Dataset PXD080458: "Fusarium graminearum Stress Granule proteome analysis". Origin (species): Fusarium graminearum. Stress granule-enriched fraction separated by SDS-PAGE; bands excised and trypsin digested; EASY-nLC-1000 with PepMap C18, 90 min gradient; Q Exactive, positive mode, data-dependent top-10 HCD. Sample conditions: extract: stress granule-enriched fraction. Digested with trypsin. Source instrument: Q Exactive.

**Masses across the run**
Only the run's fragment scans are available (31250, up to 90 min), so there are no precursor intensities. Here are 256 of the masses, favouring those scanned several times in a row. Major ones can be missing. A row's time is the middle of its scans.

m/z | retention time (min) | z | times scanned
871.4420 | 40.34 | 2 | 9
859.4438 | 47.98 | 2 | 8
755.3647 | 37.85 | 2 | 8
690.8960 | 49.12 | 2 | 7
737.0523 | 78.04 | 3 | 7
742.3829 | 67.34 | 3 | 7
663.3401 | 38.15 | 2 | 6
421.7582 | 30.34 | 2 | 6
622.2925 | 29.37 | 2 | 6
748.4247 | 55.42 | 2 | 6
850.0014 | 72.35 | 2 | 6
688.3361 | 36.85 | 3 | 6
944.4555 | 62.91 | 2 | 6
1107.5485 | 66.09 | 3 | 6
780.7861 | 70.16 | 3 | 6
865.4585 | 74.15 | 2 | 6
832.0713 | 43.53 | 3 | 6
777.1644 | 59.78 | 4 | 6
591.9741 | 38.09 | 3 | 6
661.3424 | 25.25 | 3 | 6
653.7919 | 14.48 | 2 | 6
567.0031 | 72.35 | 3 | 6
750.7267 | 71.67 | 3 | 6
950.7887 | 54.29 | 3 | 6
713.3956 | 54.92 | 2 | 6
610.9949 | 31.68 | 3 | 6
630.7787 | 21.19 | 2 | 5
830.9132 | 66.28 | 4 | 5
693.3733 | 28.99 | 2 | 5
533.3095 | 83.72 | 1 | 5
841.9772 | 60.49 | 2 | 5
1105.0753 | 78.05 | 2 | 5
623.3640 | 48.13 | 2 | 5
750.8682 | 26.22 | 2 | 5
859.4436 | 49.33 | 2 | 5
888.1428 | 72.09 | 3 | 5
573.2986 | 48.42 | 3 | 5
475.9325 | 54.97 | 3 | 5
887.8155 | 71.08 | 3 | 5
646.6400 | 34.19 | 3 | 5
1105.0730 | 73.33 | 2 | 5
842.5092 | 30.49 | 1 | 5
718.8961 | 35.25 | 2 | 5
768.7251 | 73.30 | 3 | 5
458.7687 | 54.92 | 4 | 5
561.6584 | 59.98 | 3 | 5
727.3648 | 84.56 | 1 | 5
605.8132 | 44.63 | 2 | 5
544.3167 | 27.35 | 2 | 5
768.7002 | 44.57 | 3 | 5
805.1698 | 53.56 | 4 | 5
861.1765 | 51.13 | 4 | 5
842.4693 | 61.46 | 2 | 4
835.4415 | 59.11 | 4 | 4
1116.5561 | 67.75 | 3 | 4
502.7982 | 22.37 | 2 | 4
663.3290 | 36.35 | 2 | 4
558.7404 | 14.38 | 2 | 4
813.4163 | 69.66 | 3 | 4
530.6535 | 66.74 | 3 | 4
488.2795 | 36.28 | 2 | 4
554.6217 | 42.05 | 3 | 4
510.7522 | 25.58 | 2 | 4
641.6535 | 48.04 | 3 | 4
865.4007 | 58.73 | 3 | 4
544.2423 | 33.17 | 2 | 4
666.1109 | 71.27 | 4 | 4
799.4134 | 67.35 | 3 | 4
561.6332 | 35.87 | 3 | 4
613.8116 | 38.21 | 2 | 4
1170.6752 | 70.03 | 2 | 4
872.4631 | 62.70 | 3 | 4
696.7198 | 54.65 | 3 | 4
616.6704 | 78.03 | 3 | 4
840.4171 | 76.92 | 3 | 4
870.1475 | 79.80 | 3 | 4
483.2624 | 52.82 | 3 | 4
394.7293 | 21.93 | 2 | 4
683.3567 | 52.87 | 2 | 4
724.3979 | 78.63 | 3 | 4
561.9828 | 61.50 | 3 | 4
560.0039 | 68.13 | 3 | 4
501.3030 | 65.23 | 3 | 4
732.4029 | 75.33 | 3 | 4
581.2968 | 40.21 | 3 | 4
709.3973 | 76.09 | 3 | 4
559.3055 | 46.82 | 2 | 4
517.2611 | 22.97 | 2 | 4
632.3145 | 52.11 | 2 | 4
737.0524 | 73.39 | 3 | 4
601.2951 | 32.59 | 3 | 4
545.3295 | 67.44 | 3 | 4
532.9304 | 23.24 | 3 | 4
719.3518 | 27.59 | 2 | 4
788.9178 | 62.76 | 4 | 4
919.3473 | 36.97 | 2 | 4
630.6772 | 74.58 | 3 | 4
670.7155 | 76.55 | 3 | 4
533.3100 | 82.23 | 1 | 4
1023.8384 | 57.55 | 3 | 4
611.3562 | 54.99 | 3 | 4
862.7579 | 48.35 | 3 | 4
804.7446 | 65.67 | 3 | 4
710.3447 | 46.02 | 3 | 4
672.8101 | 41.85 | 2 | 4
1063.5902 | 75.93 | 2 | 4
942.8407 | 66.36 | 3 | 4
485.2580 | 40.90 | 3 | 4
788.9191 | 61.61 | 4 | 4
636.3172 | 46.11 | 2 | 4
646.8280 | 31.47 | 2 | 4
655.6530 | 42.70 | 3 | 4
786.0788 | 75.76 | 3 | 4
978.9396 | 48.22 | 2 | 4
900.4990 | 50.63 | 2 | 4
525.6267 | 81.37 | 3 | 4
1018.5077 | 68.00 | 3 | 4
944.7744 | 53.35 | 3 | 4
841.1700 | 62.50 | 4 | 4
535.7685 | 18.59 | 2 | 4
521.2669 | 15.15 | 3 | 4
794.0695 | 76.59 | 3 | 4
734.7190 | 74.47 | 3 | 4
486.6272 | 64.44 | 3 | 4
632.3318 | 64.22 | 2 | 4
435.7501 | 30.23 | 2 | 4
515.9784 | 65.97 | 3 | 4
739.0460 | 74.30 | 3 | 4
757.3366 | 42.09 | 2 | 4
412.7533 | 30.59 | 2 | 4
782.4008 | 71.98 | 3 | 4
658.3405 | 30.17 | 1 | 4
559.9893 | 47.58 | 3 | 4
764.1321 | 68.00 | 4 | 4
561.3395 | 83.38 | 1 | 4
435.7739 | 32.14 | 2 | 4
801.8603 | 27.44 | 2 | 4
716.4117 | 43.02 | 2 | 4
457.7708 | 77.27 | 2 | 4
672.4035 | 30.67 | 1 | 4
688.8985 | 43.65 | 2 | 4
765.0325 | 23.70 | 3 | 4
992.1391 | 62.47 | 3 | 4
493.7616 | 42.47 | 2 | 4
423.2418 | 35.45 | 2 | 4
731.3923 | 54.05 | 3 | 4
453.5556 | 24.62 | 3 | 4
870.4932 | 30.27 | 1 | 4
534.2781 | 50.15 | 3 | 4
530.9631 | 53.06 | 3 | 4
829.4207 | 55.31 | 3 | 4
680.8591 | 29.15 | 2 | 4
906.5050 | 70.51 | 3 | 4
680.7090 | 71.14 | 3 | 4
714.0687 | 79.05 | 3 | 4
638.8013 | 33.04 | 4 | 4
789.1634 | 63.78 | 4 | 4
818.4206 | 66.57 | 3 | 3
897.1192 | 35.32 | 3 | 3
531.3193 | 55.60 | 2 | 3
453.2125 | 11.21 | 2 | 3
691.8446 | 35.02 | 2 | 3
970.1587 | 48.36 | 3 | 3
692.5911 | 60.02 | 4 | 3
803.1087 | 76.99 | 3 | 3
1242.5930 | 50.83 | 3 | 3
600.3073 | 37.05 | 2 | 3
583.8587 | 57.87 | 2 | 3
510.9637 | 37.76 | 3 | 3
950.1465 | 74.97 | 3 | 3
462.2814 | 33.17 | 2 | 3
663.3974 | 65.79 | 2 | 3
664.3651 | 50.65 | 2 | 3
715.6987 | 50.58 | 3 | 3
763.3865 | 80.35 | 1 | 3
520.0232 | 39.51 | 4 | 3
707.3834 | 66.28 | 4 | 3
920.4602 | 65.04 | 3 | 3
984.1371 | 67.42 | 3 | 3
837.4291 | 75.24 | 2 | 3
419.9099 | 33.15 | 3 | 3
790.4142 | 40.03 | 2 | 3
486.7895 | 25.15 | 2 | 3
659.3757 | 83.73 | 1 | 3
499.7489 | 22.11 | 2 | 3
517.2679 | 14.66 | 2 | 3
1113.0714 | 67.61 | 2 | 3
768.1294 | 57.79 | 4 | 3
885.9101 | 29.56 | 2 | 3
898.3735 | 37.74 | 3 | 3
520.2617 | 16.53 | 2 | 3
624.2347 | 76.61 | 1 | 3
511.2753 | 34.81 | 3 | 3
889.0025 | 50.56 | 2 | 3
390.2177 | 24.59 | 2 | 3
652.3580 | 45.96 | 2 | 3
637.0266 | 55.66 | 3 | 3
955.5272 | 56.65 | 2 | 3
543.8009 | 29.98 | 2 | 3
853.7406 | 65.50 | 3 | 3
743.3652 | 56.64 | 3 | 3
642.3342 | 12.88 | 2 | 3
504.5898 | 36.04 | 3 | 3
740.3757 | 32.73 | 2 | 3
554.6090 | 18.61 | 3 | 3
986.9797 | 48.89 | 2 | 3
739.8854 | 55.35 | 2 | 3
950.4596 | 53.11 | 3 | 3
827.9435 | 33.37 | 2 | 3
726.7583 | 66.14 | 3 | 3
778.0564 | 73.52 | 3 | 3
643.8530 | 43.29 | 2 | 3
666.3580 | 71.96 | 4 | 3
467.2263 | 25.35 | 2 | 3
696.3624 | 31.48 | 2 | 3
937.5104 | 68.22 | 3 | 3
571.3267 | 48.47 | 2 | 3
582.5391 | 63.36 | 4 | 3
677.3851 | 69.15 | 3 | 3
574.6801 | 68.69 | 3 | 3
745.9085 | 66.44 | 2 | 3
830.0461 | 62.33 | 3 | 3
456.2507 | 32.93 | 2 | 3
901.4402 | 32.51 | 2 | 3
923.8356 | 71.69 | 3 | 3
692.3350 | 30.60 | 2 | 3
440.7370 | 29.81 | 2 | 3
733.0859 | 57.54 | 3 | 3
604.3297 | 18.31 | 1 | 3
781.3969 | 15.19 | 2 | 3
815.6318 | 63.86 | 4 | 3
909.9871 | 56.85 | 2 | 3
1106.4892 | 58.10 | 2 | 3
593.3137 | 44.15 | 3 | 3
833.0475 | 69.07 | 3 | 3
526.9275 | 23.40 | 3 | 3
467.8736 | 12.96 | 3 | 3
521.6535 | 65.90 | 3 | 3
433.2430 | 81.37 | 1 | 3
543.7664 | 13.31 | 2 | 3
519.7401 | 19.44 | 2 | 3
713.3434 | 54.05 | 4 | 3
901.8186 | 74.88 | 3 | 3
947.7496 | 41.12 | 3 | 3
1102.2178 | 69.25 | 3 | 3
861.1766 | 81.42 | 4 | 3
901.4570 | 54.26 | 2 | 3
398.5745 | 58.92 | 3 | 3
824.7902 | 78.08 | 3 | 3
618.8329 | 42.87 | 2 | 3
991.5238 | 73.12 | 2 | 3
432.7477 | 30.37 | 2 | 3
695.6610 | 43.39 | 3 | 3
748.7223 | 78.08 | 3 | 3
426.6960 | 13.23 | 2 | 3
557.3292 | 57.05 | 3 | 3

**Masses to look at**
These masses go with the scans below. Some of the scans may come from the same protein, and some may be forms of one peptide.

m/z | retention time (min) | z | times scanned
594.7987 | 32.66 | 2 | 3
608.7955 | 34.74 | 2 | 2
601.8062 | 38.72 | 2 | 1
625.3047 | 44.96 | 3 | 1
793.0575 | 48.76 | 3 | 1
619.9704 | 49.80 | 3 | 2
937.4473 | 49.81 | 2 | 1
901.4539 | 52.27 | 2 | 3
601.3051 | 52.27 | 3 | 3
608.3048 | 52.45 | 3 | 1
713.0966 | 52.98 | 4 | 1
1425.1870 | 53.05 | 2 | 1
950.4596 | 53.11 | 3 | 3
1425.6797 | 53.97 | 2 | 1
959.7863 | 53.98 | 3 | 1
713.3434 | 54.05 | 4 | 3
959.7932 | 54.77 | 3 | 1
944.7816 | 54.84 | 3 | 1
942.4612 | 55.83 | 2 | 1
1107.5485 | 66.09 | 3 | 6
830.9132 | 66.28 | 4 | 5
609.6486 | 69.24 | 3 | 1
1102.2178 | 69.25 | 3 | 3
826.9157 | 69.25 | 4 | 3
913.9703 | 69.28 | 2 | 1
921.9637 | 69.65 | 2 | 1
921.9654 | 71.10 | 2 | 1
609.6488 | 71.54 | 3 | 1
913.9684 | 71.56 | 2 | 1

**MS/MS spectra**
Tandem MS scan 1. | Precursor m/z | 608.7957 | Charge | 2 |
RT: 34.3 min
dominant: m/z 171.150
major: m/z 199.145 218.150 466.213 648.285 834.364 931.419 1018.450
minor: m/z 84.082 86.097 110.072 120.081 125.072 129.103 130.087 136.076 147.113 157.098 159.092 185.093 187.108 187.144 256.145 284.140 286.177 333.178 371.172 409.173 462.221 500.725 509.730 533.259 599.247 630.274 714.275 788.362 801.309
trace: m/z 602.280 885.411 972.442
Sequence: VVSPWS[Formyl]AEDAK
Match confidence: 0.90
Other contenders: -
What each peak is: [(84.08, "K-NH3 immonium"), (129.10, "y1-H2O"), (130.09, "y1-NH3"), (147.11, "y1"), (157.10, "internal SP-CO"), (159.09, "W immonium"), (171.15, "a2"), (185.09, "internal SP"), (187.11, "internal VS"), (199.15, "b2"), (218.15, "y2"), (256.15, "internal PW-CO"), (284.14, "internal PW"), (286.18, "b3"), (333.18, "y3"), (371.17, "internal SPW"), (409.17, "y7-NH3++"), (462.22, "y4"), (466.21, "y8++"), (500.73, "y9-H2O++"), (509.73, "y9++"), (533.26, "y5"), (599.25, "internal PWS[Formyl]AE"), (630.27, "y6-H2O"), (648.29, "y6"), (714.28, "internal PWS[Formyl]AED"), (834.36, "y7"), (931.42, "y8"), (1018.45, "y9")]

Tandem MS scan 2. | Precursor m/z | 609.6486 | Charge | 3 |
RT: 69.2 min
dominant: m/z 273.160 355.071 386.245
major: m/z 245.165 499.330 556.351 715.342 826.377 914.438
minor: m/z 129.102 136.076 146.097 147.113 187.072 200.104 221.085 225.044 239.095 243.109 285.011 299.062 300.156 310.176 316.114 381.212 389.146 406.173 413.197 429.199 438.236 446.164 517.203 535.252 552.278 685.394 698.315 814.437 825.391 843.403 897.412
Sequence: [Delta:H(2)C(2)]-VFILGEEVAQYNGAYK
Match confidence: 0.90
Other contenders: -
What each peak is: [(129.10, "y1-H2O"), (136.08, "Y immonium"), (147.11, "y1"), (187.07, "internal GE"), (200.10, "internal AQ"), (243.11, "internal NGA"), (245.17, "a2"), (273.16, "b2"), (300.16, "internal LGE"), (310.18, "y2"), (316.11, "internal GEE"), (381.21, "y3"), (386.25, "b3"), (406.17, "internal QYN"), (429.20, "internal LGEE"), (438.24, "y4"), (499.33, "b4"), (535.25, "y5-NH3"), (552.28, "y5"), (556.35, "b5"), (685.39, "b6"), (698.32, "y6-NH3"), (715.34, "y6"), (814.44, "b7"), (826.38, "y7-NH3"), (843.40, "y7"), (897.41, "y8-NH3"), (914.44, "y8")]

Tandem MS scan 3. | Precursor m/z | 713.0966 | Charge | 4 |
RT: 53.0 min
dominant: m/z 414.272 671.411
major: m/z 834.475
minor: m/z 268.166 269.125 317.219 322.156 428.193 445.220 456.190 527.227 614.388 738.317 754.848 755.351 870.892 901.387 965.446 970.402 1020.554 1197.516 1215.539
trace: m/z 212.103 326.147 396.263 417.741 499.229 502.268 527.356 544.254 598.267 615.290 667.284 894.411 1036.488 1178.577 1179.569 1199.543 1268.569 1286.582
Sequence: GPNGFAAGVAAQHSQDYSAWYGSIPGLK
Match confidence: 0.90
Other contenders: -
What each peak is: [(212.10, "internal PN"), (268.17, "internal IPG"), (269.13, "b3"), (317.22, "y3"), (326.15, "b4"), (396.26, "y4-H2O"), (414.27, "y4"), (417.74, "y8++"), (456.19, "b5-NH3"), (502.27, "y9-NH3++"), (527.23, "b6-NH3"), (527.36, "y5"), (544.25, "b6"), (598.27, "b7-NH3"), (614.39, "y6"), (615.29, "b7"), (671.41, "y7"), (754.85, "b16++"), (755.35, "b16++ 13C"), (834.48, "y8"), (870.89, "b18-H2O++"), (1020.55, "y9"), (1178.58, "b13"), (1286.58, "b26-H2O++")]

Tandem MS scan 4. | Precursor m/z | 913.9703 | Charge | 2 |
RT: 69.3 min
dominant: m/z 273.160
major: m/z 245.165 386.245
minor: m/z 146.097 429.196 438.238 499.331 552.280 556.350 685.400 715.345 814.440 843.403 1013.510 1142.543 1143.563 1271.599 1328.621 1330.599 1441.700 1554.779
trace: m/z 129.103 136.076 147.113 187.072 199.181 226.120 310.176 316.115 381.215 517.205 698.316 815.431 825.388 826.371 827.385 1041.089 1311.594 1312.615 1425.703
The same neutral mass as scan 2, in a different charge state and at about the same time. Shared peaks include that scan's b7, y1, y2, y3, y4, y5, y6 and y7.
Sequence: [Delta:H(2)C(2)]-VFILGEEVAQYNGAYK
Match confidence: 0.90
Other contenders: -
What each peak is: [(129.10, "y1-H2O"), (136.08, "Y immonium"), (147.11, "y1"), (187.07, "internal GE"), (245.17, "a2"), (273.16, "b2"), (310.18, "y2"), (316.12, "internal GEE"), (381.22, "y3"), (386.25, "b3"), (438.24, "y4"), (499.33, "b4"), (552.28, "y5"), (556.35, "b5"), (685.40, "b6"), (698.32, "y6-NH3"), (715.35, "y6"), (814.44, "b7"), (826.37, "y7-NH3"), (843.40, "y7"), (1013.51, "y9"), (1142.54, "y10"), (1271.60, "y11"), (1311.59, "y12-NH3"), (1328.62, "y12"), (1441.70, "y13"), (1554.78, "y14")]

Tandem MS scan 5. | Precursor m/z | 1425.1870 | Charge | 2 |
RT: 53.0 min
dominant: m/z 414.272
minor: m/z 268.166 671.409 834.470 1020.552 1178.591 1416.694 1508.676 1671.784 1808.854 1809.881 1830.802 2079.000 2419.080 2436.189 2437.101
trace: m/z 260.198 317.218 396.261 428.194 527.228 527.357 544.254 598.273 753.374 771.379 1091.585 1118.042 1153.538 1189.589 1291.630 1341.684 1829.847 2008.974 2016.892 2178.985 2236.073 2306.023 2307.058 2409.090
Same neutral mass as scan 3, in a different charge state and at about the same time. Shared peaks include that scan's b6, b13, y3, y4, y5, y7, y8 and y9.
Sequence: GPNGFAAGVAAQHSQDYSAWYGSIPGLK
Match confidence: 0.99
Other contenders: -
What each peak is: [(260.20, "y2"), (268.17, "internal IPG"), (317.22, "y3"), (396.26, "y4-H2O"), (414.27, "y4"), (527.23, "b6-NH3"), (527.36, "y5"), (544.25, "b6"), (598.27, "b7-NH3"), (671.41, "y7"), (753.37, "b9-H2O"), (771.38, "b9"), (834.47, "y8"), (1020.55, "y9"), (1091.59, "y10"), (1118.04, "y21++"), (1178.59, "b13"), (1341.68, "y12"), (1416.69, "p-NH3++"), (1508.68, "b16"), (1671.78, "b17"), (1808.85, "y16"), (1829.85, "b19"), (2079.00, "y19"), (2178.99, "b21"), (2306.02, "b23-NH3"), (2419.08, "b24-NH3")]

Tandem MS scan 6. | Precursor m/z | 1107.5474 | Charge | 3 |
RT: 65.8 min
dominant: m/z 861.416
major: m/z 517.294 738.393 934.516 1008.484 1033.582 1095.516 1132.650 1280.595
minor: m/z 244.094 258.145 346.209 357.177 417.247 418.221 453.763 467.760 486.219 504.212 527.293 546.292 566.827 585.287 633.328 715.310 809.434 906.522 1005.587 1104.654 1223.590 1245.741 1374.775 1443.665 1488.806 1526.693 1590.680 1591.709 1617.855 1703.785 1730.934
Sequence: AAIRDPNPVVVLENELM[Oxidation]YGQSFPMSEAAQK
Match confidence: 0.99
Other contenders: -
What each peak is: [(244.09, "internal EN"), (258.15, "y2-NH3"), (346.21, "y3"), (357.18, "internal LEN"), (417.25, "y4"), (418.22, "b8++"), (467.76, "b9++"), (486.22, "internal LENE"), (504.21, "internal NELM[Oxidation]"), (517.29, "b10++"), (527.29, "b5"), (546.29, "y5"), (566.83, "b11++"), (633.33, "y6"), (738.39, "b7"), (809.43, "b15++"), (861.42, "y8"), (906.52, "a9"), (934.52, "b9"), (1005.59, "a10"), (1008.48, "y9"), (1033.58, "b10"), (1095.52, "y10"), (1104.65, "a11"), (1132.65, "b11"), (1223.59, "y11"), (1245.74, "b12"), (1280.60, "y12"), (1374.78, "b13"), (1443.67, "y13"), (1488.81, "b14"), (1526.69, "y14-CH4SO"), (1590.68, "y14"), (1617.86, "b15"), (1703.79, "y15"), (1730.93, "b16")]

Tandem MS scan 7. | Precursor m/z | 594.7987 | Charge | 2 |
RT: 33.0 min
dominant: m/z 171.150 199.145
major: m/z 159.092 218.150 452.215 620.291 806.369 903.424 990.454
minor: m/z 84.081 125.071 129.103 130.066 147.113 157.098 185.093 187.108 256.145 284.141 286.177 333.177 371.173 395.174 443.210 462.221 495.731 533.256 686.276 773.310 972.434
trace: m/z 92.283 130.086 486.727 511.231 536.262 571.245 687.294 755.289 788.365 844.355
Against scan 1, the neutral mass is about 27.99 Da lighter. The peaks in common include that scan's b2, b3, y1, y2, y3, y4 and y5. Moved by the same mass, divided by the ion's charge: that scan's y6 to 620.29, y7 to 806.37, y8 to 903.42, y8++ to 452.22, y9 to 990.45.
Sequence: VVSPWSAEDAK
Match confidence: 0.99
Other contenders: -
What each peak is: [(84.08, "K-NH3 immonium"), (129.10, "y1-H2O"), (130.09, "y1-NH3"), (147.11, "y1"), (157.10, "internal SP-CO"), (159.09, "W immonium"), (171.15, "a2"), (185.09, "internal SP"), (187.11, "internal VS"), (199.15, "b2"), (218.15, "y2"), (256.15, "internal PW-CO"), (284.14, "internal PW"), (286.18, "b3"), (333.18, "y3"), (371.17, "internal SPW"), (395.17, "y7-NH3++"), (443.21, "y8-H2O++"), (452.22, "y8++"), (462.22, "y4"), (486.73, "y9-H2O++"), (495.73, "y9++"), (533.26, "y5"), (536.26, "y10-H2O++"), (620.29, "y6"), (686.28, "internal PWSAED"), (788.37, "y7-H2O"), (806.37, "y7"), (903.42, "y8"), (990.45, "y9")]

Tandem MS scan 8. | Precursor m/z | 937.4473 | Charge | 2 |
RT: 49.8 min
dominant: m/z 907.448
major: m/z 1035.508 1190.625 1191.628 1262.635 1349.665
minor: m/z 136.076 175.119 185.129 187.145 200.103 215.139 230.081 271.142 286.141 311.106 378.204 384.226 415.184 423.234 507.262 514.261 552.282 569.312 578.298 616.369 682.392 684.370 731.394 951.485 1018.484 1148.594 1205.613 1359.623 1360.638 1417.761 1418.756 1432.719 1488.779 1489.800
Sequence: TLYM[Oxidation]SGGIQPC[Carbamidomethyl]NITFR
Match confidence: 0.99
Other contenders: -
What each peak is: [(136.08, "Y immonium"), (175.12, "y1"), (187.15, "a2"), (215.14, "b2"), (311.11, "internal YM[Oxidation]"), (378.20, "b3"), (423.23, "y3"), (907.45, "y7"), (1018.48, "y8-NH3"), (1035.51, "y8"), (1148.59, "y9"), (1205.61, "y10"), (1262.64, "y11"), (1349.67, "y12")]
Another precursor seems to contribute: ADVEVTC[Carbamidomethyl]FGYDGIDAIK [z=2] - b3 286.14, b4 415.18, y6 616.37, y7 731.39, y9 951.49, y12 1359.62

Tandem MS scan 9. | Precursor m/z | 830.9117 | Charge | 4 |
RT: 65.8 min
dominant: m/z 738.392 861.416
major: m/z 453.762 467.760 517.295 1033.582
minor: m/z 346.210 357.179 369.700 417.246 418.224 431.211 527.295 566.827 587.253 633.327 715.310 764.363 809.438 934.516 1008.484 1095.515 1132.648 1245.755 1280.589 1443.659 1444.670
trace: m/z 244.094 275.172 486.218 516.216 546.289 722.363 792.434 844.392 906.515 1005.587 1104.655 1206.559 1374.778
Same neutral mass as scan 6, in a different charge state and at about the same time. The peaks in common include that scan's y4, y5, y6, y8, y9, y10, y12 and y13.
Sequence: AAIRDPNPVVVLENELM[Oxidation]YGQSFPMSEAAQK
Match confidence: 0.99
Other contenders: -
What each peak is: [(244.09, "internal EN"), (275.17, "y2"), (346.21, "y3"), (357.18, "internal LEN"), (369.70, "b7++"), (417.25, "y4"), (418.22, "b8++"), (431.21, "y8++"), (467.76, "b9++"), (486.22, "internal LENE"), (516.22, "internal PMSEA"), (517.30, "b10++"), (527.30, "b5"), (546.29, "y5"), (566.83, "b11++"), (587.25, "internal PMSEAA"), (633.33, "y6"), (738.39, "b7"), (764.36, "y7"), (809.44, "b15++"), (844.39, "y8-NH3"), (861.42, "y8"), (906.52, "a9"), (934.52, "b9"), (1005.59, "a10"), (1008.48, "y9"), (1033.58, "b10"), (1095.52, "y10"), (1104.66, "a11"), (1132.65, "b11"), (1206.56, "y11-NH3"), (1280.59, "y12"), (1374.78, "b13"), (1443.66, "y13"), (1444.67, "y13 13C")]

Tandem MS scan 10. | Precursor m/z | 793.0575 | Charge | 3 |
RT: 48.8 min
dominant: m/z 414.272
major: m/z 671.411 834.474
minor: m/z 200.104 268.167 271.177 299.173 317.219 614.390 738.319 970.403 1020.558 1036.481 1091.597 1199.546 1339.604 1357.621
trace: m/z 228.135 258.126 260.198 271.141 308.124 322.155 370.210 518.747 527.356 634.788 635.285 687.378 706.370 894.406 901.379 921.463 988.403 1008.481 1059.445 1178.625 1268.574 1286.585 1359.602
Compared with scan 3, this peptide measures about 472.21 Da lighter. Shared peaks include that scan's y3, y4, y5, y6, y7, y8 and y9. Shifted by that mass, divided by the ion's charge: that scan's b13 to 706.37 (b8 here), b16++ to 518.75 (b11++ here).
Sequence: AAGVAAQHSQDYSAWYGSIPGLK
Match confidence: 0.99
Other contenders: -
What each peak is: [(200.10, "b3"), (228.14, "internal AGV"), (258.13, "internal AW"), (260.20, "y2"), (268.17, "internal IPG"), (271.14, "internal AAQ"), (271.18, "a4"), (299.17, "b4"), (308.12, "internal YGS"), (317.22, "y3"), (370.21, "b5"), (414.27, "y4"), (518.75, "b11++"), (527.36, "y5"), (614.39, "y6"), (634.79, "b13-H2O++"), (635.29, "b13-NH3++"), (671.41, "y7"), (706.37, "b8"), (834.47, "y8"), (921.46, "b10"), (1020.56, "y9"), (1036.48, "b11"), (1091.60, "y10"), (1178.63, "y11"), (1199.55, "b12"), (1268.57, "b13-H2O"), (1286.59, "b13"), (1339.60, "b14-H2O"), (1357.62, "b14")]

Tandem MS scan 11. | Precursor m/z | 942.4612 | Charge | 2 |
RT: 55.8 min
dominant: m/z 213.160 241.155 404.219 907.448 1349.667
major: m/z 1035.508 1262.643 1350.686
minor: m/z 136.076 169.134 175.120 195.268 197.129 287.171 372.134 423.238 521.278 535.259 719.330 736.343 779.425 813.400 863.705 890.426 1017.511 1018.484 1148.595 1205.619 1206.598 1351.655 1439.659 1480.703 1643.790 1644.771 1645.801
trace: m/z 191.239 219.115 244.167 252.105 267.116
Against scan 8, this peptide measures about 10.03 Da heavier. Shared peaks include that scan's y1, y3, y7, y8, y9, y10, y11 and y12.
Sequence: [Delta:H(2)C(2)]-TLYMSGGIQPC[Carbamidomethyl]NITFR
Match confidence: 0.85
Other contenders: none of these (confidence 0.15)
What each peak is: [(136.08, "Y immonium"), (175.12, "y1"), (213.16, "a2"), (241.16, "b2"), (372.13, "internal PC[Carbamidomethyl]N"), (404.22, "b3"), (423.24, "y3"), (535.26, "b4"), (736.34, "b7"), (890.43, "y7-NH3"), (907.45, "y7"), (1017.51, "y8-H2O"), (1018.48, "y8-NH3"), (1035.51, "y8"), (1148.60, "y9"), (1205.62, "y10"), (1262.64, "y11"), (1349.67, "y12"), (1480.70, "y13"), (1643.79, "y14")]

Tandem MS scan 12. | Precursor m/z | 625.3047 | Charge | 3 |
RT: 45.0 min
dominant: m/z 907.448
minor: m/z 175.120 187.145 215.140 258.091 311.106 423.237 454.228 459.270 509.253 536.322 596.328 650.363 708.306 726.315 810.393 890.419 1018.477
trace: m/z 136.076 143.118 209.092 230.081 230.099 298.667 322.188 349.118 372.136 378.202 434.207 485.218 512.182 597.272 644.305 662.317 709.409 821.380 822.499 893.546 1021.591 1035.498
The same neutral mass as scan 8, in a different charge state, but 5 min earlier. Shared peaks include that scan's b2, b3, y1, y3, y7 and y8.
Sequence: TLYM[Oxidation]SGGIQPC[Carbamidomethyl]NITFR
Match confidence: 0.99
Other contenders: -
What each peak is: [(136.08, "Y immonium"), (175.12, "y1"), (187.15, "a2"), (215.14, "b2"), (258.09, "internal PC[Carbamidomethyl]"), (311.11, "internal YM[Oxidation]"), (322.19, "y2"), (349.12, "internal M[Oxidation]SGG"), (372.14, "internal PC[Carbamidomethyl]N"), (378.20, "b3"), (423.24, "y3"), (454.23, "y7++"), (485.22, "internal PC[Carbamidomethyl]NI"), (509.25, "y8-H2O++"), (536.32, "y4"), (650.36, "y5"), (662.32, "b7-CH4SO"), (708.31, "b7-H2O"), (726.32, "b7"), (810.39, "y6"), (890.42, "y7-NH3"), (907.45, "y7"), (1018.48, "y8-NH3"), (1035.50, "y8")]

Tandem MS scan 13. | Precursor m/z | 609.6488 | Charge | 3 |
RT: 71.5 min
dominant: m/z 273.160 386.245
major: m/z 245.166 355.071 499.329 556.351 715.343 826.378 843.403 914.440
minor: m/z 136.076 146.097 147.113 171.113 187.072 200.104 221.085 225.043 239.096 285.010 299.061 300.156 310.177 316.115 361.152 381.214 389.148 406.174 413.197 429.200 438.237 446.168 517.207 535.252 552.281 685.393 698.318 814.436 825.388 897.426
Same precursor as scan 2, but 2 min later. Shared peaks include scan 2's y1, y2, y3, y4, y5, y6, y7 and y8.
Sequence: [Delta:H(2)C(2)]-VFILGEEVAQYNGAYK
Match confidence: 0.90
Other contenders: -
What each peak is: [(136.08, "Y immonium"), (147.11, "y1"), (171.11, "internal LG"), (187.07, "internal GE"), (200.10, "internal AQ"), (245.17, "a2"), (273.16, "b2"), (300.16, "internal LGE"), (310.18, "y2"), (316.12, "internal GEE"), (381.21, "y3"), (386.25, "b3"), (406.17, "internal QYN"), (429.20, "internal LGEE"), (438.24, "y4"), (499.33, "b4"), (535.25, "y5-NH3"), (552.28, "y5"), (556.35, "b5"), (685.39, "b6"), (698.32, "y6-NH3"), (715.34, "y6"), (814.44, "b7"), (826.38, "y7-NH3"), (843.40, "y7"), (914.44, "y8")]

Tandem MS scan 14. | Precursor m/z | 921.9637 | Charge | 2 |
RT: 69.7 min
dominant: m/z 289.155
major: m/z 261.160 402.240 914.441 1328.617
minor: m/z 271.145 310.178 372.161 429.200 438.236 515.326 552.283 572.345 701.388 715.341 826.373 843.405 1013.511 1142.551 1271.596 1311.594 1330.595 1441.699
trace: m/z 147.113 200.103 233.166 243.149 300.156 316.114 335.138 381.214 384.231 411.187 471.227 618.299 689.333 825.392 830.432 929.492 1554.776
Relative to scan 4, this peptide measures about 15.99 Da heavier. Shared peaks include scan 4's y6, y7, y9, y10, y11, y12, y13 and y14. Shifted by that mass: scan 4's b2 to 289.16, b3 to 402.24, b4 to 515.33, b5 to 572.35, b6 to 701.39.
Sequence: [Acetyl]-VFILGEEVAQYNGAYK
Match confidence: 0.85
Other contenders: none of these (confidence 0.15)
What each peak is: [(147.11, "y1"), (200.10, "internal AQ"), (261.16, "a2"), (271.15, "b2-H2O"), (289.16, "b2"), (300.16, "internal LGE"), (310.18, "y2"), (316.11, "internal GEE"), (335.14, "internal YNG"), (381.21, "y3"), (384.23, "b3-H2O"), (402.24, "b3"), (429.20, "internal LGEE"), (438.24, "y4"), (515.33, "b4"), (552.28, "y5"), (572.35, "b5"), (701.39, "b6"), (715.34, "y6"), (826.37, "y7-NH3"), (830.43, "b7"), (843.41, "y7"), (914.44, "y8"), (1013.51, "y9"), (1142.55, "y10"), (1271.60, "y11"), (1311.59, "y12-NH3"), (1328.62, "y12"), (1441.70, "y13"), (1554.78, "y14")]

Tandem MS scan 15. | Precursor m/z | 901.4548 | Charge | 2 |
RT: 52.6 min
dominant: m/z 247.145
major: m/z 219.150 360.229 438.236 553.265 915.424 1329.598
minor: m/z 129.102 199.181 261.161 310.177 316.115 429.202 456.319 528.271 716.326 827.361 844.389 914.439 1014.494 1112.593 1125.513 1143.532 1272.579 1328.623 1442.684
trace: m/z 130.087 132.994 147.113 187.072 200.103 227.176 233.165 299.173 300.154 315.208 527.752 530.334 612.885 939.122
Against scan 2, this peptide measures about 25.03 Da lighter. Shared peaks include that scan's y1, y2 and y4.
Sequence: VFILGEEVAQYN[Deamidated]GAYK
Match confidence: 0.99
Other contenders: -
What each peak is: [(129.10, "y1-H2O"), (130.09, "y1-NH3"), (147.11, "y1"), (187.07, "internal GE"), (199.18, "internal IL-CO"), (200.10, "internal AQ"), (219.15, "a2"), (227.18, "internal IL"), (233.17, "internal FI-CO"), (247.15, "b2"), (261.16, "internal FI"), (299.17, "internal VAQ"), (300.15, "internal LGE"), (310.18, "y2"), (316.12, "internal GEE"), (360.23, "b3"), (429.20, "internal LGEE"), (438.24, "y4"), (530.33, "b5"), (553.27, "y5"), (716.33, "y6"), (827.36, "y7-NH3"), (844.39, "y7"), (915.42, "y8"), (1014.49, "y9"), (1143.53, "y10"), (1272.58, "y11"), (1329.60, "y12"), (1442.68, "y13")]

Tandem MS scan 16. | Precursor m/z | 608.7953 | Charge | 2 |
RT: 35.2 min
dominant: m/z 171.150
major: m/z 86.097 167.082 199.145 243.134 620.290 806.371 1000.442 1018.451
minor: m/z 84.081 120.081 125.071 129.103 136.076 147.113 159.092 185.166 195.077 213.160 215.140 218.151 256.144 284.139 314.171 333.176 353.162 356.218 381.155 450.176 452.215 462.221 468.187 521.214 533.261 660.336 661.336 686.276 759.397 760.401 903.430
Same precursor as scan 1. A modification may sit on another residue here, which would move the fragments between the two sites. Recurring here: scan 1's b2, y1, y2, y3, y4, y5 and y9.
Sequence: VVS[Formyl]PWSAEDAK
Match confidence: 0.90
Other contenders: -
What each peak is: [(84.08, "K-NH3 immonium"), (129.10, "y1-H2O"), (147.11, "y1"), (159.09, "W immonium"), (171.15, "a2"), (199.15, "b2"), (218.15, "y2"), (256.14, "internal PW-CO"), (284.14, "internal PW"), (314.17, "b3"), (333.18, "y3"), (452.22, "y8++"), (462.22, "y4"), (533.26, "y5"), (620.29, "y6"), (686.28, "internal PWSAED"), (806.37, "y7"), (903.43, "y8"), (1000.44, "y9-H2O"), (1018.45, "y9")]

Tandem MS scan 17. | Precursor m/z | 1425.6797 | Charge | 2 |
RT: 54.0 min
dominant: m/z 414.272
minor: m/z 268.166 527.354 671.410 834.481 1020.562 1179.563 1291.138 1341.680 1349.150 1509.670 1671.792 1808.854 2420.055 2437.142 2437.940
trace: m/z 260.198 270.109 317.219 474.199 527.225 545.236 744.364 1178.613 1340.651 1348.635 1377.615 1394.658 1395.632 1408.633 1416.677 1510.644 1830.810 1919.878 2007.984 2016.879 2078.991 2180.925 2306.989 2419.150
Relative to scan 5, the neutral mass is about 0.99 Da heavier. Recurring here: scan 5's y4, y5, y7, y8, y9, y12, y16 and y19. Moved by the same mass: that scan's b6 to 545.24, b13 to 1179.56, b16 to 1509.67, b19 to 1830.81.
Sequence: GPN[Deamidated]GFAAGVAAQHSQDYSAWYGSIPGLK
Match confidence: 0.98
Other contenders: -
What each peak is: [(260.20, "y2"), (268.17, "internal IPG"), (270.11, "b3"), (317.22, "y3"), (414.27, "y4"), (474.20, "b5"), (527.23, "b6-H2O"), (527.35, "y5"), (545.24, "b6"), (671.41, "y7"), (834.48, "y8"), (1020.56, "y9"), (1178.61, "y11"), (1179.56, "b13"), (1291.14, "y25++"), (1341.68, "y12"), (1348.64, "y26++"), (1377.62, "b15-NH3"), (1394.66, "b15"), (1416.68, "p-H2O++"), (1509.67, "b16"), (1671.79, "y15"), (1808.85, "y16"), (1830.81, "b19"), (1919.88, "y17-NH3"), (2007.98, "y18"), (2016.88, "b20"), (2078.99, "y19"), (2306.99, "b23-NH3"), (2420.06, "b24-NH3")]

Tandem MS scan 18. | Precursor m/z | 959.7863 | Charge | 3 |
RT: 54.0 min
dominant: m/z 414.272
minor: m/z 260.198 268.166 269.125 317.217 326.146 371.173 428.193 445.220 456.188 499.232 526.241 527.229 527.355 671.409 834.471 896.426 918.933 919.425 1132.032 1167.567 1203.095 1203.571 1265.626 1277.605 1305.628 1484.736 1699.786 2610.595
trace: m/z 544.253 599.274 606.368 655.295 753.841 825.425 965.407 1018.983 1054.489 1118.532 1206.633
Compared with scan 5, the neutral mass is about 27.98 Da heavier. Shared peaks include scan 5's b6, y2, y3, y4, y5, y7 and y8. Moved by the same mass, divided by the ion's charge: that scan's y21++ to 1132.03.
Sequence: GPNGFAAGVAAQHSQDYS[Formyl]AWYGSIPGLK
Match confidence: 0.75
Other contenders: GPNGFAAGVAAQHS[Formyl]QDYSAWYGSIPGLK (confidence 0.10); none of these (confidence 0.15)
Positional isomers that this scan does not fully resolve.
What each peak is under the best match: [(260.20, "y2"), (268.17, "internal IPG"), (269.13, "b3"), (317.22, "y3"), (326.15, "b4"), (414.27, "y4"), (456.19, "b5-NH3"), (526.24, "b6-H2O"), (527.23, "b6-NH3"), (527.36, "y5"), (544.25, "b6"), (655.30, "b8-NH3"), (671.41, "y7"), (834.47, "y8"), (896.43, "b11-NH3"), (918.93, "y16++"), (1132.03, "y21++"), (1167.57, "y22++"), (1203.10, "y23++"), (1206.63, "y11"), (1699.79, "y15")]

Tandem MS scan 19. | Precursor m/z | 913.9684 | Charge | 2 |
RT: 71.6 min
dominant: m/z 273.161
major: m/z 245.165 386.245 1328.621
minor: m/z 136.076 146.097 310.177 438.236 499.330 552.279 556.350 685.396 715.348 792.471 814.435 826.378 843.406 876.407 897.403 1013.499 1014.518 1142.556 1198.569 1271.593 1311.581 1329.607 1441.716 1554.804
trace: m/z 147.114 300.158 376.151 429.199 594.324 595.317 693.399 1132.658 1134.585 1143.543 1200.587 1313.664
The same neutral mass as scan 2, in a different charge state, but 2 min later. The peaks in common include that scan's b6, b7, y1, y2, y4, y5, y6 and y7.
Sequence: [Delta:H(2)C(2)]-VFILGEEVAQYNGAYK
Match confidence: 0.90
Other contenders: -
What each peak is: [(136.08, "Y immonium"), (147.11, "y1"), (245.17, "a2"), (273.16, "b2"), (300.16, "internal LGE"), (310.18, "y2"), (386.25, "b3"), (429.20, "internal LGEE"), (438.24, "y4"), (499.33, "b4"), (552.28, "y5"), (556.35, "b5"), (685.40, "b6"), (715.35, "y6"), (814.44, "b7"), (826.38, "y7-NH3"), (843.41, "y7"), (897.40, "y8-NH3"), (1013.50, "y9"), (1142.56, "y10"), (1271.59, "y11"), (1311.58, "y12-NH3"), (1328.62, "y12"), (1441.72, "y13"), (1554.80, "y14")]

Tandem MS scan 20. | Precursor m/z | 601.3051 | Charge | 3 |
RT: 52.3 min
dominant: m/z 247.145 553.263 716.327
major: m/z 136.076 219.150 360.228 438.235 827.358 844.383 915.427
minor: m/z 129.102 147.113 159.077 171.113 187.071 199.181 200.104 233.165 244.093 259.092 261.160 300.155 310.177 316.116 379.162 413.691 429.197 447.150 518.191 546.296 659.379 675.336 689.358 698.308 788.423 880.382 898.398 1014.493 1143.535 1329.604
The same neutral mass as scan 15, at another charge and at about the same time. Shared peaks include that scan's y4, y5, y6, y7, y8, y9, y10 and y12.
Sequence: VFILGEEVAQYN[Deamidated]GAYK
Match confidence: 0.99
Other contenders: -
What each peak is: [(129.10, "y1-H2O"), (136.08, "Y immonium"), (147.11, "y1"), (159.08, "internal GE-CO"), (171.11, "internal LG"), (187.07, "internal GE"), (200.10, "internal AQ"), (219.15, "a2"), (233.17, "internal FI-CO"), (244.09, "internal N[Deamidated]GA"), (247.15, "b2"), (259.09, "internal EE"), (261.16, "internal FI"), (300.16, "internal LGE"), (310.18, "y2"), (316.12, "internal GEE"), (360.23, "b3"), (429.20, "internal LGEE"), (438.24, "y4"), (553.26, "y5"), (659.38, "b6"), (716.33, "y6"), (788.42, "b7"), (827.36, "y7-NH3"), (844.38, "y7"), (898.40, "y8-NH3"), (915.43, "y8"), (1014.49, "y9"), (1143.54, "y10"), (1329.60, "y12")]

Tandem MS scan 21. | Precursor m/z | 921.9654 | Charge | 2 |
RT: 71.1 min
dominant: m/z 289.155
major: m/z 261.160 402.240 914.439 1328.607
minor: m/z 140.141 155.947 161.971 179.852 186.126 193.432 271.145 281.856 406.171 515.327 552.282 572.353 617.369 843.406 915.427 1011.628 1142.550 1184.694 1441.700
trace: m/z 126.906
The same precursor as scan 14. Recurring here: that scan's b4, b5, y5, y7, y8, y10, y12 and y13.
Sequence: [Acetyl]-VFILGEEVAQYNGAYK
Match confidence: 0.85
Other contenders: none of these (confidence 0.15)
What each peak is: [(261.16, "a2"), (271.15, "b2-H2O"), (289.16, "b2"), (402.24, "b3"), (406.17, "internal QYN"), (515.33, "b4"), (552.28, "y5"), (572.35, "b5"), (843.41, "y7"), (914.44, "y8"), (1142.55, "y10"), (1328.61, "y12"), (1441.70, "y13")]

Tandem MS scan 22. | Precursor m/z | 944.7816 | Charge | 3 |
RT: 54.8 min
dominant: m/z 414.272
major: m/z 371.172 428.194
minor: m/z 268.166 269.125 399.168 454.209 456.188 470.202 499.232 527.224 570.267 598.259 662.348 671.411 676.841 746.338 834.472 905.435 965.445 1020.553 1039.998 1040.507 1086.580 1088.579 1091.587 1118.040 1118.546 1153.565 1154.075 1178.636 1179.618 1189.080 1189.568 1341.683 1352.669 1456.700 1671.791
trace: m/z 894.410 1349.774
Sequence: GPN[Ammonia-loss]GFAAGVAAQHSQDYSAWYGSIPGLK
Match confidence: 0.30
Other contenders: none of these (confidence 0.70)
What each peak is: [(268.17, "internal IPG"), (399.17, "internal PN[Ammonia-loss]GF"), (414.27, "y4"), (428.19, "a5"), (456.19, "b5"), (470.20, "internal PN[Ammonia-loss]GFA"), (499.23, "a6"), (527.22, "b6"), (570.27, "a7"), (598.26, "b7"), (662.35, "y12-H2O++"), (671.41, "y7"), (746.34, "b16++"), (834.47, "y8"), (1020.55, "y9"), (1040.00, "y19++"), (1040.51, "y19++ 13C"), (1091.59, "y10"), (1118.04, "y21++"), (1118.55, "y21++ 13C"), (1153.57, "y22++"), (1154.08, "y22++ 13C"), (1178.64, "y11"), (1189.08, "y23++"), (1341.68, "y12"), (1456.70, "y13"), (1671.79, "y15")]

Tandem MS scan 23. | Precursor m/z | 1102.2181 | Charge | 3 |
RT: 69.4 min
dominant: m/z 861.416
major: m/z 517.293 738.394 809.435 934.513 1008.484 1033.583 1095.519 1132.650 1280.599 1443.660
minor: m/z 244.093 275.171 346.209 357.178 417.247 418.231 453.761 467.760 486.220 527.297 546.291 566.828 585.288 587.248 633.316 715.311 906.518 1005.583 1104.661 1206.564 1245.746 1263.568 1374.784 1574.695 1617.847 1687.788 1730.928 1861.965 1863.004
Compared with scan 9, the neutral mass is about 15.99 Da lighter. Recurring here: that scan's y4, y5, y6, y8, y9, y10, y12 and y13.
Sequence: AAIRDPNPVVVLENELMYGQSFPMSEAAQK
Match confidence: 0.99
Other contenders: -
What each peak is: [(244.09, "internal EN"), (275.17, "y2"), (346.21, "y3"), (357.18, "internal LEN"), (417.25, "y4"), (418.23, "b8++"), (467.76, "b9++"), (486.22, "internal LENE"), (517.29, "b10++"), (527.30, "b5"), (546.29, "y5"), (566.83, "b11++"), (587.25, "internal PMSEAA"), (633.32, "y6"), (738.39, "b7"), (809.44, "b15++"), (861.42, "y8"), (906.52, "a9"), (934.51, "b9"), (1005.58, "a10"), (1008.48, "y9"), (1033.58, "b10"), (1095.52, "y10"), (1104.66, "a11"), (1132.65, "b11"), (1245.75, "b12"), (1263.57, "y12-NH3"), (1280.60, "y12"), (1374.78, "b13"), (1443.66, "y13"), (1574.70, "y14"), (1617.85, "b15"), (1687.79, "y15"), (1730.93, "b16")]

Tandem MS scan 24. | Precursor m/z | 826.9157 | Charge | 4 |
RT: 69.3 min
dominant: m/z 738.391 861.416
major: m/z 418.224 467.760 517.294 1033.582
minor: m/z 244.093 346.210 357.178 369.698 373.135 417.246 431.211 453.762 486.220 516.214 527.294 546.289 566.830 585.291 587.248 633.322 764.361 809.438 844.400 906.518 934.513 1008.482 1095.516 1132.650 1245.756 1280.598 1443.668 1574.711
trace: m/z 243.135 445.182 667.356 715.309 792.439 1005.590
The same neutral mass as scan 23, at another charge and at about the same time. Recurring here: that scan's y5, y6, y8, y9, y10, y12, y13 and y14.
Sequence: AAIRDPNPVVVLENELMYGQSFPMSEAAQK
Match confidence: 0.99
Other contenders: -
What each peak is: [(243.14, "internal LE"), (244.09, "internal EN"), (346.21, "y3"), (357.18, "internal LEN"), (369.70, "b7++"), (373.14, "internal ENE"), (417.25, "y4"), (418.22, "b8++"), (431.21, "y8++"), (467.76, "b9++"), (486.22, "internal LENE"), (516.21, "internal PMSEA"), (517.29, "b10++"), (527.29, "b5"), (546.29, "y5"), (566.83, "b11++"), (587.25, "internal PMSEAA"), (633.32, "y6"), (738.39, "b7"), (764.36, "y7"), (809.44, "b15++"), (844.40, "y15++"), (861.42, "y8"), (906.52, "a9"), (934.51, "b9"), (1005.59, "a10"), (1008.48, "y9"), (1033.58, "b10"), (1095.52, "y10"), (1132.65, "b11"), (1280.60, "y12"), (1443.67, "y13"), (1574.71, "y14")]

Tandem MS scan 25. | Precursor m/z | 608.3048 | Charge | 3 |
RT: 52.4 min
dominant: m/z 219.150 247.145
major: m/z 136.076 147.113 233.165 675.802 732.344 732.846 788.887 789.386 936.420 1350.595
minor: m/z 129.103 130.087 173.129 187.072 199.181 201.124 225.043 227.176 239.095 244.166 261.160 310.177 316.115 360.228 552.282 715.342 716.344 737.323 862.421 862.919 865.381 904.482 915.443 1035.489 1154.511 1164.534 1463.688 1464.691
Sequence: unidentified

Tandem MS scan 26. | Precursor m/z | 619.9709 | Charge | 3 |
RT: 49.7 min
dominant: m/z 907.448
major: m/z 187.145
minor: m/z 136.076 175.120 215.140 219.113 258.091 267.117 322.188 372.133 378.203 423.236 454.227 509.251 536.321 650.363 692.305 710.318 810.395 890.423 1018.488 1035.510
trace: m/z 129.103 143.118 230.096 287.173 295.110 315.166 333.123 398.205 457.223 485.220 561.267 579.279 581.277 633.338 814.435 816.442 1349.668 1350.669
Relative to scan 8, this peptide measures about 15.99 Da lighter. Recurring here: scan 8's b2, b3, y1, y3, y7, y8 and y12.
Sequence: TLYMSGGIQPC[Carbamidomethyl]NITFR
Match confidence: 0.99
Other contenders: -
What each peak is: [(136.08, "Y immonium"), (175.12, "y1"), (187.15, "a2"), (215.14, "b2"), (230.10, "internal PC[Carbamidomethyl]-CO"), (258.09, "internal PC[Carbamidomethyl]"), (267.12, "internal YM-CO"), (295.11, "internal YM"), (315.17, "internal SGGI"), (322.19, "y2"), (333.12, "internal MSGG"), (372.13, "internal PC[Carbamidomethyl]N"), (378.20, "b3"), (423.24, "y3"), (454.23, "y7++"), (485.22, "internal PC[Carbamidomethyl]NI"), (536.32, "y4"), (633.34, "y5-NH3"), (650.36, "y5"), (692.31, "b7-H2O"), (710.32, "b7"), (810.40, "y6"), (890.42, "y7-NH3"), (907.45, "y7"), (1018.49, "y8-NH3"), (1035.51, "y8"), (1349.67, "y12"), (1350.67, "y12 13C")]

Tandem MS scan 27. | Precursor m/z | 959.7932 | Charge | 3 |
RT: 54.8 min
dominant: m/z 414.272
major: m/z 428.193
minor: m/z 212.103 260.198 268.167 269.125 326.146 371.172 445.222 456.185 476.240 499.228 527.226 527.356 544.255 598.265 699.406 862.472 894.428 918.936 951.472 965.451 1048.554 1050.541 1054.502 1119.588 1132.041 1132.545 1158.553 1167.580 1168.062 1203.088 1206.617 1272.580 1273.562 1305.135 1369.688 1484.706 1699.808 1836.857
Relative to scan 5, the neutral mass is about 28.00 Da heavier. Shared peaks include that scan's b6, y2, y4 and y5. Shifted by that mass: scan 5's y7 to 699.41, y8 to 862.47, y9 to 1048.55, y10 to 1119.59, y12 to 1369.69.
Sequence: GPNGFAAGVAAQHSQDYSAWYGS[Formyl]IPGLK
Match confidence: 0.90
Other contenders: -
What each peak is: [(212.10, "internal PN"), (260.20, "y2"), (268.17, "internal IPG"), (269.13, "b3"), (326.15, "b4"), (414.27, "y4"), (456.19, "b5-NH3"), (527.23, "b6-NH3"), (527.36, "y5"), (544.26, "b6"), (598.27, "b7-NH3"), (699.41, "y7"), (862.47, "y8"), (918.94, "y16++"), (1048.55, "y9"), (1119.59, "y10"), (1132.04, "y21++"), (1158.55, "y22-H2O++"), (1167.58, "y22++"), (1203.09, "y23++"), (1206.62, "y11"), (1272.58, "b25-NH3++"), (1305.14, "y25++"), (1369.69, "y12"), (1484.71, "y13"), (1699.81, "y15"), (1836.86, "y16")]

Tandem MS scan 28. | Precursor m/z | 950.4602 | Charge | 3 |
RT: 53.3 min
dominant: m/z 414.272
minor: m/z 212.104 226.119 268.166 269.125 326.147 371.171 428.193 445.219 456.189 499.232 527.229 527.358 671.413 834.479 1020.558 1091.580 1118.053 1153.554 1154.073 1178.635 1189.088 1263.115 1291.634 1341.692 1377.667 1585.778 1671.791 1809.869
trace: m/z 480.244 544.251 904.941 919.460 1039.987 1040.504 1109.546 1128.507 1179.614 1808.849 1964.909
The same neutral mass as scan 5, at another charge and at about the same time. Shared peaks include that scan's y5, y7, y8, y9, y10, y12, y16 and y21++.
Sequence: GPNGFAAGVAAQHSQDYSAWYGSIPGLK
Match confidence: 0.99
Other contenders: -
What each peak is: [(212.10, "internal PN"), (268.17, "internal IPG"), (269.13, "b3"), (326.15, "b4"), (414.27, "y4"), (456.19, "b5-NH3"), (527.23, "b6-NH3"), (527.36, "y5"), (544.25, "b6"), (671.41, "y7"), (834.48, "y8"), (904.94, "y16++"), (1020.56, "y9"), (1039.99, "y19++"), (1091.58, "y10"), (1109.55, "y21-NH3++"), (1118.05, "y21++"), (1153.55, "y22++"), (1178.64, "y11"), (1189.09, "y23++"), (1341.69, "y12"), (1671.79, "y15"), (1808.85, "y16")]

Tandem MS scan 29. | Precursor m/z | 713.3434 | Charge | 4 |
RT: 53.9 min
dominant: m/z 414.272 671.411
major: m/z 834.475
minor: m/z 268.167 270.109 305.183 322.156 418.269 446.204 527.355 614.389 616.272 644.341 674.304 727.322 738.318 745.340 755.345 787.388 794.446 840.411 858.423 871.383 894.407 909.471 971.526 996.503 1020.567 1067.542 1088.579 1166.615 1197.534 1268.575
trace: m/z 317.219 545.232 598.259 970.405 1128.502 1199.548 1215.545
The same neutral mass as scan 17, at another charge and at about the same time. Shared peaks include scan 17's b3, b6, y3, y4, y5, y7 and y8.
Sequence: GPN[Deamidated]GFAAGVAAQHSQDYSAWYGSIPGLK
Match confidence: 0.85
Other contenders: none of these (confidence 0.15)
What each peak is: [(268.17, "internal IPG"), (270.11, "b3"), (317.22, "y3"), (414.27, "y4"), (527.36, "y5"), (545.23, "b6"), (598.26, "b7-H2O"), (614.39, "y6"), (616.27, "b7"), (671.41, "y7"), (755.35, "b16++"), (834.48, "y8"), (871.38, "b18-H2O++")]

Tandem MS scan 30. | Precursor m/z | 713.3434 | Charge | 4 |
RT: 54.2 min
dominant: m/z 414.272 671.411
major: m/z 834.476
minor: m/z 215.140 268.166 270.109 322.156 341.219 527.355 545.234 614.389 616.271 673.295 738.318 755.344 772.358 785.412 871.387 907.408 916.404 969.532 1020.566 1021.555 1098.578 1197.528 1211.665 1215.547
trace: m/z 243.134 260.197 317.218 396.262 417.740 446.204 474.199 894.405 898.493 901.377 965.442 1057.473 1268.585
The same precursor as scan 29 and at about the same time. Shared peaks include scan 29's b7, b16++, y3, y4, y5, y6, y7 and y8.
Sequence: GPN[Deamidated]GFAAGVAAQHSQDYSAWYGSIPGLK
Match confidence: 0.95
Other contenders: -
What each peak is: [(260.20, "y2"), (268.17, "internal IPG"), (270.11, "b3"), (317.22, "y3"), (396.26, "y4-H2O"), (414.27, "y4"), (417.74, "y8++"), (446.20, "a5"), (474.20, "b5"), (527.36, "y5"), (545.23, "b6"), (614.39, "y6"), (616.27, "b7"), (671.41, "y7"), (673.30, "b8"), (755.34, "b16++"), (772.36, "b9"), (834.48, "y8"), (871.39, "b18-H2O++")]

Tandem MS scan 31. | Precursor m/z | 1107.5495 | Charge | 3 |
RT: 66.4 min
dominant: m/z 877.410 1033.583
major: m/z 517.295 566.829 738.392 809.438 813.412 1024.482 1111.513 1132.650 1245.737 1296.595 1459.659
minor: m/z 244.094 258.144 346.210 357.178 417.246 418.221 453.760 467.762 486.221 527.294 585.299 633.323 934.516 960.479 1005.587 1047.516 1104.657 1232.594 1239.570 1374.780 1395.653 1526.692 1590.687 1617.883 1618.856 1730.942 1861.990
Same precursor as scan 6. A modification may sit on another residue here, which would move the fragments between the two sites. Shared peaks include scan 6's b12, b13, b15++, b16, y3, y4, y6 and y14.
Sequence: AAIRDPNPVVVLENELMYGQSFPM[Oxidation]SEAAQK
Match confidence: 0.99
Other contenders: -
What each peak is: [(244.09, "internal EN"), (258.14, "y2-NH3"), (346.21, "y3"), (357.18, "internal LEN"), (417.25, "y4"), (467.76, "b9++"), (486.22, "internal LENE"), (517.30, "b10++"), (527.29, "b5"), (566.83, "b11++"), (633.32, "y6"), (738.39, "b7"), (809.44, "b15++"), (813.41, "y8-CH4SO"), (877.41, "y8"), (934.52, "b9"), (960.48, "y9-CH4SO"), (1005.59, "a10"), (1024.48, "y9"), (1033.58, "b10"), (1047.52, "y10-CH4SO"), (1104.66, "a11"), (1111.51, "y10"), (1132.65, "b11"), (1232.59, "y12-CH4SO"), (1239.57, "y11"), (1245.74, "b12"), (1296.60, "y12"), (1374.78, "b13"), (1395.65, "y13-CH4SO"), (1459.66, "y13"), (1526.69, "y14-CH4SO"), (1590.69, "y14"), (1730.94, "b16"), (1861.99, "b17")]

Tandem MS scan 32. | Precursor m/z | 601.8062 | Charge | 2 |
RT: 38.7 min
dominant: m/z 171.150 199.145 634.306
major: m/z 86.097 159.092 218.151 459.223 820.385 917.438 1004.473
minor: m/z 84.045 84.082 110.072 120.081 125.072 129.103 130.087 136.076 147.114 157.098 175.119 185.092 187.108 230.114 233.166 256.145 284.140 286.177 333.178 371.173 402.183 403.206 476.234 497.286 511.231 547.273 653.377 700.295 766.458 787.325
Relative to scan 7, this peptide measures about 14.01 Da heavier. Recurring here: scan 7's b2, b3, y1, y2 and y3. Moved by the same mass: scan 7's y4 to 476.23, y5 to 547.27, y6 to 634.31, y7 to 820.39, y8 to 917.44.
Sequence: VVSPWSAE[Methyl]DAK
Match confidence: 0.90
Other contenders: -
What each peak is: [(84.08, "K-NH3 immonium"), (129.10, "y1-H2O"), (130.09, "y1-NH3"), (147.11, "y1"), (157.10, "internal SP-CO"), (159.09, "W immonium"), (171.15, "a2"), (185.09, "internal SP"), (187.11, "internal VS"), (199.15, "b2"), (218.15, "y2"), (256.15, "internal PW-CO"), (284.14, "internal PW"), (286.18, "b3"), (333.18, "y3"), (371.17, "internal SPW"), (402.18, "y7-NH3++"), (459.22, "y8++"), (476.23, "y4"), (547.27, "y5"), (634.31, "y6"), (700.30, "internal PWSAE[Methyl]D"), (820.39, "y7"), (917.44, "y8"), (1004.47, "y9")]

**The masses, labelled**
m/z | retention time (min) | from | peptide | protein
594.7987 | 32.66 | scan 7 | VVSPWSAEDAK | pyruvate dehydrogenase (acetyl-transferring) (A0A4U9F3K9)
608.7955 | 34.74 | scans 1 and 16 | VVS[Formyl]PWSAEDAK | pyruvate dehydrogenase (acetyl-transferring) (A0A4U9F3K9)
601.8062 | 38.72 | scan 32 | VVSPWSAE[Methyl]DAK | pyruvate dehydrogenase (acetyl-transferring) (A0A4U9F3K9)
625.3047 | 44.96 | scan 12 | TLYM[Oxidation]SGGIQPC[Carbamidomethyl]NITFR | pyruvate dehydrogenase (acetyl-transferring) (A0A4U9F3K9)
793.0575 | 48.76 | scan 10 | AAGVAAQHSQDYSAWYGSIPGLK | pyruvate dehydrogenase (acetyl-transferring) (A0A4U9F3K9)
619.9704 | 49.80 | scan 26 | TLYMSGGIQPC[Carbamidomethyl]NITFR | pyruvate dehydrogenase (acetyl-transferring) (A0A4U9F3K9)
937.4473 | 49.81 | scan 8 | TLYM[Oxidation]SGGIQPC[Carbamidomethyl]NITFR | pyruvate dehydrogenase (acetyl-transferring) (A0A4U9F3K9)
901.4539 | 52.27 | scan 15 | VFILGEEVAQYN[Deamidated]GAYK | pyruvate dehydrogenase (acetyl-transferring) (A0A4U9F3K9)
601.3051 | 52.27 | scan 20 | VFILGEEVAQYN[Deamidated]GAYK | pyruvate dehydrogenase (acetyl-transferring) (A0A4U9F3K9)
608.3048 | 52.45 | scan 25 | unassigned | -
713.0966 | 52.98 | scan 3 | GPNGFAAGVAAQHSQDYSAWYGSIPGLK | pyruvate dehydrogenase (acetyl-transferring) (A0A4U9F3K9)
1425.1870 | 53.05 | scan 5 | GPNGFAAGVAAQHSQDYSAWYGSIPGLK | pyruvate dehydrogenase (acetyl-transferring) (A0A4U9F3K9)
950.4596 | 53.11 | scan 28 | GPNGFAAGVAAQHSQDYSAWYGSIPGLK | pyruvate dehydrogenase (acetyl-transferring) (A0A4U9F3K9)
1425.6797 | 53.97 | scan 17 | GPN[Deamidated]GFAAGVAAQHSQDYSAWYGSIPGLK | pyruvate dehydrogenase (acetyl-transferring) (A0A4U9F3K9)
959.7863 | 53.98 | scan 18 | GPNGFAAGVAAQHSQDYS[Formyl]AWYGSIPGLK (site uncertain) | pyruvate dehydrogenase (acetyl-transferring) (A0A4U9F3K9)
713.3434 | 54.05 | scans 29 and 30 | GPN[Deamidated]GFAAGVAAQHSQDYSAWYGSIPGLK | pyruvate dehydrogenase (acetyl-transferring) (A0A4U9F3K9)
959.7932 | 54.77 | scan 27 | GPNGFAAGVAAQHSQDYSAWYGS[Formyl]IPGLK | pyruvate dehydrogenase (acetyl-transferring) (A0A4U9F3K9)
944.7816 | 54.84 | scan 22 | GPN[Ammonia-loss]GFAAGVAAQHSQDYSAWYGSIPGLK (only a guess) | pyruvate dehydrogenase (acetyl-transferring) (A0A4U9F3K9), if the peptide is right
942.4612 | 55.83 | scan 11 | [Delta:H(2)C(2)]-TLYMSGGIQPC[Carbamidomethyl]NITFR | pyruvate dehydrogenase (acetyl-transferring) (A0A4U9F3K9)
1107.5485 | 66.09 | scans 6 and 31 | AAIRDPNPVVVLENELM[Oxidation]YGQSFPMSEAAQK | pyruvate dehydrogenase (acetyl-transferring) (A0A4U9F3K9)
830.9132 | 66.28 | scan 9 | AAIRDPNPVVVLENELM[Oxidation]YGQSFPMSEAAQK | pyruvate dehydrogenase (acetyl-transferring) (A0A4U9F3K9)
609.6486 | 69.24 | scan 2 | [Delta:H(2)C(2)]-VFILGEEVAQYNGAYK | pyruvate dehydrogenase (acetyl-transferring) (A0A4U9F3K9)
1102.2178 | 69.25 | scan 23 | AAIRDPNPVVVLENELMYGQSFPMSEAAQK | pyruvate dehydrogenase (acetyl-transferring) (A0A4U9F3K9)
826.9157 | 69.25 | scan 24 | AAIRDPNPVVVLENELMYGQSFPMSEAAQK | pyruvate dehydrogenase (acetyl-transferring) (A0A4U9F3K9)
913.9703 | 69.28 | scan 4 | [Delta:H(2)C(2)]-VFILGEEVAQYNGAYK | pyruvate dehydrogenase (acetyl-transferring) (A0A4U9F3K9)
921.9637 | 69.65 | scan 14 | [Acetyl]-VFILGEEVAQYNGAYK | pyruvate dehydrogenase (acetyl-transferring) (A0A4U9F3K9)
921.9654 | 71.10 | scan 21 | [Acetyl]-VFILGEEVAQYNGAYK | pyruvate dehydrogenase (acetyl-transferring) (A0A4U9F3K9)
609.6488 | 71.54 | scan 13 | [Delta:H(2)C(2)]-VFILGEEVAQYNGAYK | pyruvate dehydrogenase (acetyl-transferring) (A0A4U9F3K9)
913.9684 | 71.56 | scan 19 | [Delta:H(2)C(2)]-VFILGEEVAQYNGAYK | pyruvate dehydrogenase (acetyl-transferring) (A0A4U9F3K9)

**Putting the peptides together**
- Scans 1, 2, 3, 4, 5, 6, 7, 8, 9, 10, 11, 12, 13, 14, 15, 16, 17, 18, 19, 20, 21, 23, 24, 26, 27, 28, 29, 30, 31 and 32: 6 peptides of pyruvate dehydrogenase (acetyl-transferring) (FUG_LOCUS540531, A0A4U9F3K9, Gibberella zeae). These scans cover residues 80-95, 157-211 and 216-245 of its 1664 residues. Scan 22 may belong here too.